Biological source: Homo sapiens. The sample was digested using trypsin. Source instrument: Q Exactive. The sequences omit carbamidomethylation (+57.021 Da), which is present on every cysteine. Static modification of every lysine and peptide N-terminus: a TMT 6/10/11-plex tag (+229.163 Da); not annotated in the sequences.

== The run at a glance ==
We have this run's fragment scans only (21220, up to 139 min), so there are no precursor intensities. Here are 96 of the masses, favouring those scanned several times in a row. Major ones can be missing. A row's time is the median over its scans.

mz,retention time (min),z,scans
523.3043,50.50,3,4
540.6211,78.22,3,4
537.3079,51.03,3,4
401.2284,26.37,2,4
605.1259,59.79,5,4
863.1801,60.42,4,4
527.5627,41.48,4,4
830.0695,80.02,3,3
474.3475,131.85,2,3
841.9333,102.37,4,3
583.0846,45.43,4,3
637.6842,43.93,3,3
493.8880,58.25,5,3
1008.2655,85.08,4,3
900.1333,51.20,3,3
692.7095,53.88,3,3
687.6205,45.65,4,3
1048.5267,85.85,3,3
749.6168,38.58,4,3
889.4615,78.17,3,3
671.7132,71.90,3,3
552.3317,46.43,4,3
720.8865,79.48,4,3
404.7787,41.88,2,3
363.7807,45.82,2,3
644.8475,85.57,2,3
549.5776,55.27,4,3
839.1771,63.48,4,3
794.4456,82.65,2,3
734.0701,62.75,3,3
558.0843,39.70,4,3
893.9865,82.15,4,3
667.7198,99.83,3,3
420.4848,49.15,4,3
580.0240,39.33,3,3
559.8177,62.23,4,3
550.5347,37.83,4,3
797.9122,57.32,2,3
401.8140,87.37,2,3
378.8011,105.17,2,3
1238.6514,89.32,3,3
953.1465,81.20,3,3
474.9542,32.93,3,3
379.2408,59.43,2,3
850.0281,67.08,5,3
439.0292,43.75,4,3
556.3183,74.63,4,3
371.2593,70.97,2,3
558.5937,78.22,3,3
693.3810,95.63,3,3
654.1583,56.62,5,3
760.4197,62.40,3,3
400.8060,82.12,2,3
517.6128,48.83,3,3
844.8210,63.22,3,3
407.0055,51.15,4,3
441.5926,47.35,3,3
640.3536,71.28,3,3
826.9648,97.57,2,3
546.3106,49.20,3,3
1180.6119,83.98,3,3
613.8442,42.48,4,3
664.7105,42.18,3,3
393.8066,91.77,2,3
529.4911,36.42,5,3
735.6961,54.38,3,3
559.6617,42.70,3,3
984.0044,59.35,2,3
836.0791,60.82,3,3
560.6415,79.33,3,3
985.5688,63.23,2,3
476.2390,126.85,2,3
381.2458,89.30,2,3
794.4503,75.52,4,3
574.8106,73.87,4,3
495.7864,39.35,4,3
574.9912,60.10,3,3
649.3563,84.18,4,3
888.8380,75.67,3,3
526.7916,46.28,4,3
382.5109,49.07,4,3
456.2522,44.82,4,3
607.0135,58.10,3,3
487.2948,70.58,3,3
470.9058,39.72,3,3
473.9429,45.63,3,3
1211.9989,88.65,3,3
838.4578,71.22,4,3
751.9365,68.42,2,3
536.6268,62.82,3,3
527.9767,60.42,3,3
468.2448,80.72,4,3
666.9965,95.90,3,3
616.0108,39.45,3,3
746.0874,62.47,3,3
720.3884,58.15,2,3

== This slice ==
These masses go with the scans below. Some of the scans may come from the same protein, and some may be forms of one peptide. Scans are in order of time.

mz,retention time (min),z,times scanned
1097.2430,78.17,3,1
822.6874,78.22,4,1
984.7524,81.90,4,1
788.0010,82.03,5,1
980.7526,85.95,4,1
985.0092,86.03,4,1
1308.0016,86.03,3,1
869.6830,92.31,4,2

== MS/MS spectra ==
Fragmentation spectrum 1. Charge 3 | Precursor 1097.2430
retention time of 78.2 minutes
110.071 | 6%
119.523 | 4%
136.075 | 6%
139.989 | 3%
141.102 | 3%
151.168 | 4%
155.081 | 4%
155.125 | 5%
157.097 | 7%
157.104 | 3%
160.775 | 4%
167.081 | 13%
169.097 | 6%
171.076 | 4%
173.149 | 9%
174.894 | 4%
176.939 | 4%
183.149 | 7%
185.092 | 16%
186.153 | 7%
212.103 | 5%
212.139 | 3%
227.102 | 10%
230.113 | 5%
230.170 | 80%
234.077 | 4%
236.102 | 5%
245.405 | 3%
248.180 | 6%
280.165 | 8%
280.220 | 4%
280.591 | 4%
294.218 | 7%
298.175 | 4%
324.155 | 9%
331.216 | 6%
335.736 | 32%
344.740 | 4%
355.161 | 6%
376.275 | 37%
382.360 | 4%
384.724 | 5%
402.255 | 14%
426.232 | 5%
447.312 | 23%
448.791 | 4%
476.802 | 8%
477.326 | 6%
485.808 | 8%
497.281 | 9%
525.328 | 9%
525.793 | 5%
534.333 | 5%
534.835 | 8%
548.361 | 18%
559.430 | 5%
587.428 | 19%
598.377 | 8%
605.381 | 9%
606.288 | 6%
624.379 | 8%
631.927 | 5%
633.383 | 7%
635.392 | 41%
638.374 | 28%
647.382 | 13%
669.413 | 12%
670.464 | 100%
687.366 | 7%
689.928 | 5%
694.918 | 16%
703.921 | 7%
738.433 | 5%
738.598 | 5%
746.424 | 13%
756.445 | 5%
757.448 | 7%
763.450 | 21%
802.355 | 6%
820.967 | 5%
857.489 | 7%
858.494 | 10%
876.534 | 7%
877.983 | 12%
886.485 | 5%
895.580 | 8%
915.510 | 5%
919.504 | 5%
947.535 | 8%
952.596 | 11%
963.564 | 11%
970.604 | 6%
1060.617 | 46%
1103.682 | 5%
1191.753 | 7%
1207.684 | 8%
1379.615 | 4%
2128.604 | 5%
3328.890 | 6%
Explained peaks: 376.275 y1 +K, 447.312 y2 +A, 548.361 y3 +T, 635.392 y4 +S, 763.450 y5 +Q, 876.534 y6 +L, 963.564 y7 +S, 1060.617 y8 +P, 1207.684 y9 +F, 587.428 b1 +K, 294.218 b1^2+, 384.724 b2^2+ +T[Phospho], 497.281 b4^2+ +PQ, 525.793 b5^2+ +G, 687.366 b8^2+ +PPE, 746.424 y5-NH3, 670.464 b2-H3PO4, 335.736 b2-H3PO4^2+, 895.580 b4-H3PO4, 952.596 b5-H3PO4, 476.802 b5-H3PO4^2+, 525.328 b6-H3PO4^2+, 638.374 b8-H3PO4^2+, 694.918 b9-H3PO4^2+, 559.430 a1, 155.081 internal-GP, 157.097 internal-PS-CO, 167.081 internal-PS-H2O, 185.092 internal-PS, 212.103 internal-TQ-H2O, 227.102 internal-PE, 230.113 internal-TQ, 280.165 internal-PSL-H2O, 298.175 internal-PSL, 324.155 internal-PPE, 426.232 internal-PSLQ, 606.288 internal-PQGPPE, 136.075 Y immonium, 230.170 tag ion
Peptide: KT[Phospho]PQGPPEIYSDTQFPSLQSTAK with an M+2 precursor
Probability correct: 99%
Source protein: Protein CDV3 homolog (CDV3, Q9UKY7)

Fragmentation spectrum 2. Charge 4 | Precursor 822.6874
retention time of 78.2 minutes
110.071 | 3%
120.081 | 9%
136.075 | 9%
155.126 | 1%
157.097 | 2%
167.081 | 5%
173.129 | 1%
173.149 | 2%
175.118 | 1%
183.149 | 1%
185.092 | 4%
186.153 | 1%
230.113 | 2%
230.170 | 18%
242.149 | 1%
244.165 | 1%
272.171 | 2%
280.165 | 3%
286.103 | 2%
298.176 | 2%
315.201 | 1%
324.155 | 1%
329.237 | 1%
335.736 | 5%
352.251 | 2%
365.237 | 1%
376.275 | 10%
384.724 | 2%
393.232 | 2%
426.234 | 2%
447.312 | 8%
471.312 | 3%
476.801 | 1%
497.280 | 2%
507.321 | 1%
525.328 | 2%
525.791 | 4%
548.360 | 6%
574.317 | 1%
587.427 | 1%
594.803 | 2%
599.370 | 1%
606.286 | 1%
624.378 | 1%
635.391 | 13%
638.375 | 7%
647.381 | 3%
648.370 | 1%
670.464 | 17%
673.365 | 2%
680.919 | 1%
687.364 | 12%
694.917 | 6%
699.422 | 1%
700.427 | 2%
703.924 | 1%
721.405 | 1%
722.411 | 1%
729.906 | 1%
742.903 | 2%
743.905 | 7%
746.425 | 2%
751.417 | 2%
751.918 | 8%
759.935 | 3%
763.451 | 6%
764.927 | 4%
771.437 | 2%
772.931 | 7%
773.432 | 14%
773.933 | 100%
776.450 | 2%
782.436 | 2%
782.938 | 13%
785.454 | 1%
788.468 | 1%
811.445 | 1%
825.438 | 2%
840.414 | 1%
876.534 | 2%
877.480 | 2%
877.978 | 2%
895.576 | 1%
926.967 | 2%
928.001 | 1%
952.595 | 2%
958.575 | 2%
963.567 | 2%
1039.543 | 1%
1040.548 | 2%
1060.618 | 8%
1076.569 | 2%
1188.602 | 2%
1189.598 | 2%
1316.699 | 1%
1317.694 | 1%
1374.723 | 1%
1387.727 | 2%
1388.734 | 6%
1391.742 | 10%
Explained peaks: 376.275 y1 +K, 447.312 y2 +A, 548.360 y3 +T, 635.391 y4 +S, 763.451 y5 +Q, 876.534 y6 +L, 963.567 y7 +S, 1060.618 y8 +P, 587.427 b1 +K, 384.724 b2^2+ +T[Phospho], 497.280 b4^2+ +PQ, 525.791 b5^2+ +G, 574.317 b6^2+ +P, 687.364 b8^2+ +PE, 743.905 b9^2+ +I, 825.438 b10^2+ +Y, 746.425 y5-NH3, 670.464 b2-H3PO4, 751.417 b2-NH3, 335.736 b2-H3PO4^2+, 895.576 b4-H3PO4, 952.595 b5-H3PO4, 476.801 b5-H3PO4^2+, 525.328 b6-H3PO4^2+, 638.375 b8-H3PO4^2+, 694.917 b9-H3PO4^2+, 776.450 b10-H3PO4^2+, 877.480 b12-H3PO4^2+, 928.001 b13-H3PO4^2+, 280.165 internal-PSL-H2O, 298.176 internal-PSL, 324.155 internal-PPE, 426.234 internal-PSLQ, 606.286 internal-PQGPPE, 120.081 F immonium, 136.075 Y immonium, 230.170 tag ion, 877.978 b12-H3PO4^2+ 13C
Peptide: KT[Phospho]PQGPPEIYSDTQFPSLQSTAK
Probability correct: 99%
Source protein: Protein CDV3 homolog (CDV3, Q9UKY7)

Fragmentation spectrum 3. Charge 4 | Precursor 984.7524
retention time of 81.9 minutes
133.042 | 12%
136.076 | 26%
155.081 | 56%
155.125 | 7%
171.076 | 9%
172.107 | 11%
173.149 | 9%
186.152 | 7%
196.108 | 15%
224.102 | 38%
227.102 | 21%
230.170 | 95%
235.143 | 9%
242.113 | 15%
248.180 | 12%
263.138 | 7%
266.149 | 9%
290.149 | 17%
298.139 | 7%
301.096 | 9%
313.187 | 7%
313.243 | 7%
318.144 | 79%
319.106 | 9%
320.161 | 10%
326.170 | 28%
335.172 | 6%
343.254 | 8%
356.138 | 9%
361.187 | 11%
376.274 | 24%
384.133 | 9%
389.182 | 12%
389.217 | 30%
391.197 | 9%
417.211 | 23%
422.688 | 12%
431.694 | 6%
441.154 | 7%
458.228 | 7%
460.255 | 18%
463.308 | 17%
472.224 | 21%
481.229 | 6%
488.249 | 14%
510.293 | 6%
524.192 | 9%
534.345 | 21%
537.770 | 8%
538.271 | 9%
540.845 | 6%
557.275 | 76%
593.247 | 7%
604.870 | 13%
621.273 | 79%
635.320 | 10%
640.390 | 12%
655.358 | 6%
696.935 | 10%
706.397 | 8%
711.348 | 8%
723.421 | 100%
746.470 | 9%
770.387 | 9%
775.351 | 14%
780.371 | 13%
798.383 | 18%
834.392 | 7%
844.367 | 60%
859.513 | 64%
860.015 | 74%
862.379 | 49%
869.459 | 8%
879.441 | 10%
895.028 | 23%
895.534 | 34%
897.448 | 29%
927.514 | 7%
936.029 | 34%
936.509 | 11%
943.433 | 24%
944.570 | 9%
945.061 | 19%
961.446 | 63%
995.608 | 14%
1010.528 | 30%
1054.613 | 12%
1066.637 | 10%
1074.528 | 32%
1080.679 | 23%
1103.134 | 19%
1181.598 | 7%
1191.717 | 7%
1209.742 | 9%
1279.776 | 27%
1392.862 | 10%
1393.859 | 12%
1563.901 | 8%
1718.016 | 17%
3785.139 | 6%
Explained peaks: 376.274 y1 +K, 463.308 y2 +S, 723.421 y4 +PY, 1080.679 y5 +K, 540.845 y5^2+, 604.870 y6^2+ +Q, 1279.776 y7 +A, 640.390 y7^2+, 1392.862 y8 +L, 696.935 y8^2+, 746.470 y9^2+ +V, 1718.016 y11 +PE, 859.513 y11^2+, 895.028 y12^2+ +A, 944.570 y13^2+ +V, 1054.613 y15^2+ +GY, 1103.134 y16^2+ +P, 621.273 b3 +M[Oxidation]ED, 775.351 b5 +PG, 862.379 b6 +S, 961.446 b7 +V, 1074.528 b8 +L, 706.397 y4-NH3, 1191.717 y6-NH3, 557.275 b3-CH4SO, 711.348 b5-CH4SO, 798.383 b6-CH4SO, 844.367 b6-H2O, 897.448 b7-CH4SO, 943.433 b7-H2O, 1010.528 b8-CH4SO, 224.102 internal-PGS-H2O, 242.113 internal-PGS, 298.139 internal-APE, 313.187 internal-LAQ, 318.144 internal-PGY, 320.161 internal-GYV, 326.170 internal-PEV, 391.197 internal-GYVA, 417.211 internal-PGYV, 488.249 internal-PGYVA, 510.293 internal-PEVLA, 133.042 C(cam) immonium, 136.076 Y immonium, 230.170 tag ion, 860.015 y11^2+ 13C, 895.534 y12^2+ 13C, 1393.859 y8 13C
Peptide: M[Oxidation]EDPGSVLSTACGT[Phospho]PGYVAPEVLAQKPYSK
Probability correct: 50%
Other contenders: M[Oxidation]EDPGSVLST[Phospho]ACGTPGYVAPEVLAQKPYSK (prob. 25%); M[Oxidation]EDPGSVLS[Phospho]TACGTPGYVAPEVLAQKPYSK (prob. 20%)
Too few site-determining ions to place the modification firmly.
Source protein: Calcium/calmodulin-dependent protein kinase type 1 (CAMK1, Q14012)

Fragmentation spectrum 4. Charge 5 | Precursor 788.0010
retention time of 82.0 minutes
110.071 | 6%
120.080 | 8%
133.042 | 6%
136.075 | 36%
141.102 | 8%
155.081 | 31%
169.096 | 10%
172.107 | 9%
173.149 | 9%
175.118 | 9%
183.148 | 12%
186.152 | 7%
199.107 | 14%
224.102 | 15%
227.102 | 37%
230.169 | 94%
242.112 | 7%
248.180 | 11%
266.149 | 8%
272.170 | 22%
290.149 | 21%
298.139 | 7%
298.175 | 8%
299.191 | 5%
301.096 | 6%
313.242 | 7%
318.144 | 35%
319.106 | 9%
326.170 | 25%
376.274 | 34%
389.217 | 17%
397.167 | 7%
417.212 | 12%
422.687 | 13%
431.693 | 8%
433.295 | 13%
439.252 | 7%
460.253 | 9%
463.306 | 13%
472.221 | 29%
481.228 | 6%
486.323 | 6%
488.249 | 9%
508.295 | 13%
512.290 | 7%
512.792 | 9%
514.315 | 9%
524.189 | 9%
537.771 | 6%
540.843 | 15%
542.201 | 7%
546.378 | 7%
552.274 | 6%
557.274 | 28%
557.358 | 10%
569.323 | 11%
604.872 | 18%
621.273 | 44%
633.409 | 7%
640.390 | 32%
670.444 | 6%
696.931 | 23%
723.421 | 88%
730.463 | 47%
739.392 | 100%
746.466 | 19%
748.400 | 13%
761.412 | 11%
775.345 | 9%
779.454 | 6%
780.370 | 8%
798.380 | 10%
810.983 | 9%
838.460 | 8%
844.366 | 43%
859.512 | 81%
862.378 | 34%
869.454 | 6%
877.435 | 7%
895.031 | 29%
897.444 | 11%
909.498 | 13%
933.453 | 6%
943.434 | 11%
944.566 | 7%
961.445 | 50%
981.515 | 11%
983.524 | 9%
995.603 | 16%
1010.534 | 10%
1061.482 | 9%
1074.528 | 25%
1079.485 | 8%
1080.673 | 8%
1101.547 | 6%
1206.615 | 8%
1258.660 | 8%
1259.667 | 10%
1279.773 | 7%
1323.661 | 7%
Explained peaks: 376.274 y1 +K, 463.306 y2 +S, 723.421 y4 +PY, 1080.673 y5 +K, 540.843 y5^2+, 604.872 y6^2+ +Q, 1279.773 y7 +A, 640.390 y7^2+, 696.931 y8^2+ +L, 746.466 y9^2+ +V, 810.983 y10^2+ +E, 859.512 y11^2+ +P, 895.031 y12^2+ +A, 944.566 y13^2+ +V, 621.273 b3 +M[Oxidation]ED, 775.345 b5 +PG, 862.378 b6 +S, 961.445 b7 +V, 1074.528 b8 +L, 557.274 b3-CH4SO, 798.380 b6-CH4SO, 844.366 b6-H2O, 897.444 b7-CH4SO, 943.434 b7-H2O, 1010.534 b8-CH4SO, 933.453 a7, 224.102 internal-PGS-H2O, 242.112 internal-PGS, 298.139 internal-APE, 318.144 internal-PGY, 326.170 internal-PEV, 417.212 internal-PGYV, 439.252 internal-PEVL, 488.249 internal-PGYVA, 557.358 internal-AQK, 670.444 internal-LAQK, 133.042 C(cam) immonium, 136.075 Y immonium, 230.169 tag ion
Peptide: M[Oxidation]EDPGSVLSTACGT[Phospho]PGYVAPEVLAQKPYSK
Probability correct: 55%
Other contenders: M[Oxidation]EDPGSVLST[Phospho]ACGTPGYVAPEVLAQKPYSK (prob. 20%); M[Oxidation]EDPGSVLS[Phospho]TACGTPGYVAPEVLAQKPYSK (prob. 15%); M[Oxidation]EDPGSVLSTACGTPGY[Phospho]VAPEVLAQKPYSK (prob. 10%)
Too few site-determining ions to place the modification firmly.
Source protein: Calcium/calmodulin-dependent protein kinase type 1 (CAMK1, Q14012)

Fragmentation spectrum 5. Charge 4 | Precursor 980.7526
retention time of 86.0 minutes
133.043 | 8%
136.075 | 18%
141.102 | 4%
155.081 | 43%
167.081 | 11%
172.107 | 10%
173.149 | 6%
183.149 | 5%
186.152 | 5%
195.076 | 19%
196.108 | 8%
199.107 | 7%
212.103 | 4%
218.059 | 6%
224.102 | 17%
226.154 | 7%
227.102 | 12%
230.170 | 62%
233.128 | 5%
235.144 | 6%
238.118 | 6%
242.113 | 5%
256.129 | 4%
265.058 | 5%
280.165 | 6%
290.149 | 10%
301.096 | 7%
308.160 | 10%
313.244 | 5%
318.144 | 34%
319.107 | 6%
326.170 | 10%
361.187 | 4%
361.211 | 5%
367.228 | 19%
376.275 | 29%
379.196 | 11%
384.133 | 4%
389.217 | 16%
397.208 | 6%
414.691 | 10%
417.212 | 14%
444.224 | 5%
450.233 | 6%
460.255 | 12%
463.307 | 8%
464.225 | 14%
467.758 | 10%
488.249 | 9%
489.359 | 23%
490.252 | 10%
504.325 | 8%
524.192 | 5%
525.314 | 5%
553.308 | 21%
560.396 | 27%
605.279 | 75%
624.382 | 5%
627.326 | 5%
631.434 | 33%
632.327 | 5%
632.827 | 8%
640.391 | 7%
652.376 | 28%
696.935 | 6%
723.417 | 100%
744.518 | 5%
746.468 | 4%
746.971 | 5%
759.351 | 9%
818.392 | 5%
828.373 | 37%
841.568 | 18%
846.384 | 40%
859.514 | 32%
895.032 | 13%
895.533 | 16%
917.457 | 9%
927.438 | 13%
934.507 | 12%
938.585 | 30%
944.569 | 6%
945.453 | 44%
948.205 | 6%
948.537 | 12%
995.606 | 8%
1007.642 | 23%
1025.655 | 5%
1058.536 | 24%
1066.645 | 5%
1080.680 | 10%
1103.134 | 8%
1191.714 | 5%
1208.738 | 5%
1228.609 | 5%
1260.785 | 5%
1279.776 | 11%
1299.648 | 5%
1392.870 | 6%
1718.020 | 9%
Explained peaks: 376.275 y1 +K, 463.307 y2 +S, 723.417 y4 +PY, 1080.680 y5 +K, 1208.738 y6 +Q, 1279.776 y7 +A, 640.391 y7^2+, 1392.870 y8 +L, 696.935 y8^2+, 746.468 y9^2+ +V, 1718.020 y11 +PE, 859.514 y11^2+, 895.032 y12^2+ +A, 944.569 y13^2+ +V, 1103.134 y16^2+ +PGY, 361.211 b1 +M, 490.252 b2 +E, 605.279 b3 +D, 759.351 b5 +PG, 846.384 b6 +S, 945.453 b7 +V, 1058.536 b8 +L, 1191.714 y6-NH3, 828.373 b6-H2O, 927.438 b7-H2O, 1228.609 b10-H2O, 1299.648 b11-H2O, 818.392 a6, 917.457 a7, 224.102 internal-PGS-H2O, 242.113 internal-PGS, 308.160 internal-PEV-H2O, 318.144 internal-PGY, 326.170 internal-PEV, 397.208 internal-VAPE, 417.212 internal-PGYV, 488.249 internal-PGYVA, 133.043 C(cam) immonium, 136.075 Y immonium, 230.170 tag ion, 746.971 y9^2+ 13C, 895.533 y12^2+ 13C
Peptide: MEDPGSVLSTACGT[Phospho]PGYVAPEVLAQKPYSK
Probability correct: 60%
Other contenders: MEDPGSVLST[Phospho]ACGTPGYVAPEVLAQKPYSK (prob. 20%); MEDPGSVLS[Phospho]TACGTPGYVAPEVLAQKPYSK (prob. 15%)
Too few site-determining ions to place the modification firmly.
Source protein: Calcium/calmodulin-dependent protein kinase type 1 (CAMK1, Q14012)

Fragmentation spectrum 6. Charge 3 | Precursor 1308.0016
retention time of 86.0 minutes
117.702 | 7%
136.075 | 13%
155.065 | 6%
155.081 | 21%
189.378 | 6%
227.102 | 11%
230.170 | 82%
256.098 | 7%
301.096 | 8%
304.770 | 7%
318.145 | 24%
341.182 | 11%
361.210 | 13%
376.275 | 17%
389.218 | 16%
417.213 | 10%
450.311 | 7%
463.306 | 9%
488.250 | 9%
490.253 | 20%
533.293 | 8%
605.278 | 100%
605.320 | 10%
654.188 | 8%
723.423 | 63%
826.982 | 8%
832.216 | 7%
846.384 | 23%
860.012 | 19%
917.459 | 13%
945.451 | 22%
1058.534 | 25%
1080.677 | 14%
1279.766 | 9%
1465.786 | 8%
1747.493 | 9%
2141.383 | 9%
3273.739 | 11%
Explained peaks: 376.275 y1 +K, 463.306 y2 +S, 723.423 y4 +PY, 1080.677 y5 +K, 1279.766 y7 +AQ, 361.210 b1 +M, 490.253 b2 +E, 605.278 b3 +D, 846.384 b6 +PGS, 945.451 b7 +V, 1058.534 b8 +L, 917.459 a7, 155.081 internal-PG, 227.102 internal-PE, 318.145 internal-PGY, 341.182 internal-PGSV, 417.213 internal-PGYV, 488.250 internal-PGYVA, 136.075 Y immonium, 230.170 tag ion
Peptide: MEDPGSVLSTACGT[Phospho]PGYVAPEVLAQKPYSK with an M+2 precursor
Probability correct: 45%
Other contenders: MEDPGSVLST[Phospho]ACGTPGYVAPEVLAQKPYSK with an M+2 precursor (prob. 15%); MEDPGSVLS[Phospho]TACGTPGYVAPEVLAQKPYSK with an M+2 precursor (prob. 15%); MEDPGSVLSTACGTPGY[Phospho]VAPEVLAQKPYSK with an M+2 precursor (prob. 10%)
Too few site-determining ions to place the modification firmly.
Source protein: Calcium/calmodulin-dependent protein kinase type 1 (CAMK1, Q14012)

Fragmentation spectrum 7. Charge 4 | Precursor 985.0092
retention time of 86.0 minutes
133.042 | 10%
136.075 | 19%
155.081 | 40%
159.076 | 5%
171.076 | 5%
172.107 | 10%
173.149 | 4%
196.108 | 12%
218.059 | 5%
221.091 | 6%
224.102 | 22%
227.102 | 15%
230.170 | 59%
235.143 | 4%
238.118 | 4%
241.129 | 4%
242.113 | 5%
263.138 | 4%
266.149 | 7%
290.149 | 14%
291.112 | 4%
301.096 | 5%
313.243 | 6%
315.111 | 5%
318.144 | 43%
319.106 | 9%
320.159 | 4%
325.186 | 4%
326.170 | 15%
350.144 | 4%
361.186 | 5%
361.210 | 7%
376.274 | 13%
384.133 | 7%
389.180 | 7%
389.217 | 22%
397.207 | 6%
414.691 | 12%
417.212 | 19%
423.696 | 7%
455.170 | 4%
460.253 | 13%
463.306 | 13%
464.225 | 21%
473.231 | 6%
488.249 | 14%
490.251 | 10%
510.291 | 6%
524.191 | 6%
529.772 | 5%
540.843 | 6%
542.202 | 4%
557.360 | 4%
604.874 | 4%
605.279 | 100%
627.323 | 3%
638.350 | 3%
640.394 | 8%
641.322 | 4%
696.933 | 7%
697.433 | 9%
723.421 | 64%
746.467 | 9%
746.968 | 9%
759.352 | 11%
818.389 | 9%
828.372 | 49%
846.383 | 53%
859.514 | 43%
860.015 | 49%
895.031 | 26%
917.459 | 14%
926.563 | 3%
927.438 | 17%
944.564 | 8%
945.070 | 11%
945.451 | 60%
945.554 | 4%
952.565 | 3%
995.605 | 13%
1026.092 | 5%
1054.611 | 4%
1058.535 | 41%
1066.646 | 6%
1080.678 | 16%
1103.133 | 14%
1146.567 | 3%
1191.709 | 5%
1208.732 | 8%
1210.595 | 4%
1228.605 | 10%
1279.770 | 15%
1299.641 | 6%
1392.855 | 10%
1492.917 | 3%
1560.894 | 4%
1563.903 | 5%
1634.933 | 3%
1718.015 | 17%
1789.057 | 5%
Explained peaks: 376.274 y1 +K, 463.306 y2 +S, 723.421 y4 +PY, 1080.678 y5 +K, 540.843 y5^2+, 1208.732 y6 +Q, 604.874 y6^2+, 1279.770 y7 +A, 640.394 y7^2+, 1392.855 y8 +L, 696.933 y8^2+, 746.467 y9^2+ +V, 1718.015 y11 +PE, 859.514 y11^2+, 1789.057 y12 +A, 895.031 y12^2+, 944.564 y13^2+ +V, 1026.092 y14^2+ +Y, 1054.611 y15^2+ +G, 361.210 b1 +M, 490.251 b2 +E, 605.279 b3 +D, 759.352 b5 +PG, 1191.709 y6-NH3, 828.372 b6-H3PO4, 927.438 b7-H3PO4, 1228.605 b10-H3PO4, 1299.641 b11-H3PO4, 301.096 internal-CGT-H2O, 319.106 internal-CGT, 320.159 internal-GYV, 326.170 internal-PEV, 397.207 internal-VAPE, 510.291 internal-PEVLA, 557.360 internal-AQK, 638.350 internal-PEVLAQ, 133.042 C(cam) immonium, 136.075 Y immonium, 230.170 tag ion, 697.433 y8^2+ 13C, 746.968 y9^2+ 13C, 860.015 y11^2+ 13C, 945.070 y13^2+ 13C
Peptide: MEDPGS[Phospho]VLSTACGTP[Oxidation]GYVAPEVLAQKPYSK with an M+1 precursor
Probability correct: 99%
Source protein: Calcium/calmodulin-dependent protein kinase type 1 (CAMK1, Q14012)

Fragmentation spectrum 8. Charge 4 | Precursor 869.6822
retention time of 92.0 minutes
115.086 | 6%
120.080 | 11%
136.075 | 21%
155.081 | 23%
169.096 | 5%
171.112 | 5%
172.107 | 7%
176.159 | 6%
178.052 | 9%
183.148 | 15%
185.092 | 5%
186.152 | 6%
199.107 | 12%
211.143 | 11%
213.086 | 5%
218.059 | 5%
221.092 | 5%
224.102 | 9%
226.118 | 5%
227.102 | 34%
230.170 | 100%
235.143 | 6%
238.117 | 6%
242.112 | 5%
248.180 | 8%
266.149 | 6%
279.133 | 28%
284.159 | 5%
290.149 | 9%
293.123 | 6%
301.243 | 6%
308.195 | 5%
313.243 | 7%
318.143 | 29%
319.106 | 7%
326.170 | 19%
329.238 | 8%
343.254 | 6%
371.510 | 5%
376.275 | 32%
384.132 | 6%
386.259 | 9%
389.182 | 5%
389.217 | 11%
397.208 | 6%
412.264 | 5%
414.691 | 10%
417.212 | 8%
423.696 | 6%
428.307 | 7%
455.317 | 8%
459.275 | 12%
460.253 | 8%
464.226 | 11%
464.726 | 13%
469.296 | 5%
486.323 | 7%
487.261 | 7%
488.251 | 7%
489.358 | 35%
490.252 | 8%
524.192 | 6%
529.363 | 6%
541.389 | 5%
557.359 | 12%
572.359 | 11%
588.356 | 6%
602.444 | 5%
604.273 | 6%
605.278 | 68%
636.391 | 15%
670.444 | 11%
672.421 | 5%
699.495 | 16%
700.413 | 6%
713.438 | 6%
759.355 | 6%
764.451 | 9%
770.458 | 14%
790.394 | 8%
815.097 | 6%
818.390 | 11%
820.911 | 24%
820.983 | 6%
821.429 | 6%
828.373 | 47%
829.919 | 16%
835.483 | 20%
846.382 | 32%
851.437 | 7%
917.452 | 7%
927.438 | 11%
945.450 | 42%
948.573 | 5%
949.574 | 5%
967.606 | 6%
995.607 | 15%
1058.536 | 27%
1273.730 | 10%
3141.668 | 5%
Explained peaks: 279.133 y2 +PY, 636.391 y3 +K, 764.451 y4 +Q, 835.483 y5 +A, 948.573 y6 +L, 1273.730 y9 +PEV, 490.252 b2 +ME, 605.278 b3 +D, 759.355 b5 +PG, 846.382 b6 +S, 945.450 b7 +V, 1058.536 b8 +L, 828.373 b6-H2O, 927.438 b7-H2O, 818.390 a6, 917.452 a7, 224.102 internal-PGS-H2O, 242.112 internal-PGS, 318.143 internal-PGY, 326.170 internal-PEV, 397.208 internal-VAPE, 417.212 internal-PGYV, 488.251 internal-PGYVA, 557.359 internal-AQK, 670.444 internal-LAQK, 136.075 Y immonium, 230.170 tag ion, 949.574 y6 13C
Peptide: MEDPGSVLSTACGT[Phospho]PGYVAPEVLAQKPY
Probability correct: 35%
Other contenders: MEDPGSVLSTACGTPGY[Phospho]VAPEVLAQKPY (prob. 30%); MEDPGSVLS[Phospho]TACGTPGYVAPEVLAQKPY (prob. 10%); MEDPGSVLST[Phospho]ACGTPGYVAPEVLAQKPY (prob. 10%)
Too few site-determining ions to place the modification firmly.
Source protein: Calcium/calmodulin-dependent protein kinase type 1 (CAMK1, Q14012)

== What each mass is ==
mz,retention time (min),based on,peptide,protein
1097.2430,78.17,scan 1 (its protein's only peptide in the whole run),KT[Phospho]PQGPPEIYSDTQFPSLQSTAK with an M+2 precursor,CDV3 (rests on one peptide)
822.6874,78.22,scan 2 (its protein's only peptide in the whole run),KT[Phospho]PQGPPEIYSDTQFPSLQSTAK,CDV3 (rests on one peptide)
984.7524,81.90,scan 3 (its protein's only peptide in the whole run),M[Oxidation]EDPGSVLSTACGT[Phospho]PGYVAPEVLAQKPYSK (site uncertain),CAMK1 (rests on one peptide)
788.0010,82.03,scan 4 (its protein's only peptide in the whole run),M[Oxidation]EDPGSVLSTACGT[Phospho]PGYVAPEVLAQKPYSK (site uncertain),CAMK1 (rests on one peptide)
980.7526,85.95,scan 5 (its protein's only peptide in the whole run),MEDPGSVLSTACGT[Phospho]PGYVAPEVLAQKPYSK (site uncertain),CAMK1 (rests on one peptide)
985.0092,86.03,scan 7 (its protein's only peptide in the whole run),MEDPGS[Phospho]VLSTACGTP[Oxidation]GYVAPEVLAQKPYSK with an M+1 precursor,CAMK1 (rests on one peptide)
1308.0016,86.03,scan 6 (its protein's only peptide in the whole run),MEDPGSVLSTACGT[Phospho]PGYVAPEVLAQKPYSK with an M+2 precursor (site uncertain),CAMK1 (rests on one peptide)
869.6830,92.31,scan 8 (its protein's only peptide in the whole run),MEDPGSVLSTACGT[Phospho]PGYVAPEVLAQKPY (site uncertain),CAMK1 (rests on one peptide)

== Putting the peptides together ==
- Scans 3, 4, 5, 6, 7 and 8: 2 peptides of Calcium/calmodulin-dependent protein kinase type 1 (CAMK1, Q14012). These scans cover residues 168-197 of its 370 residues.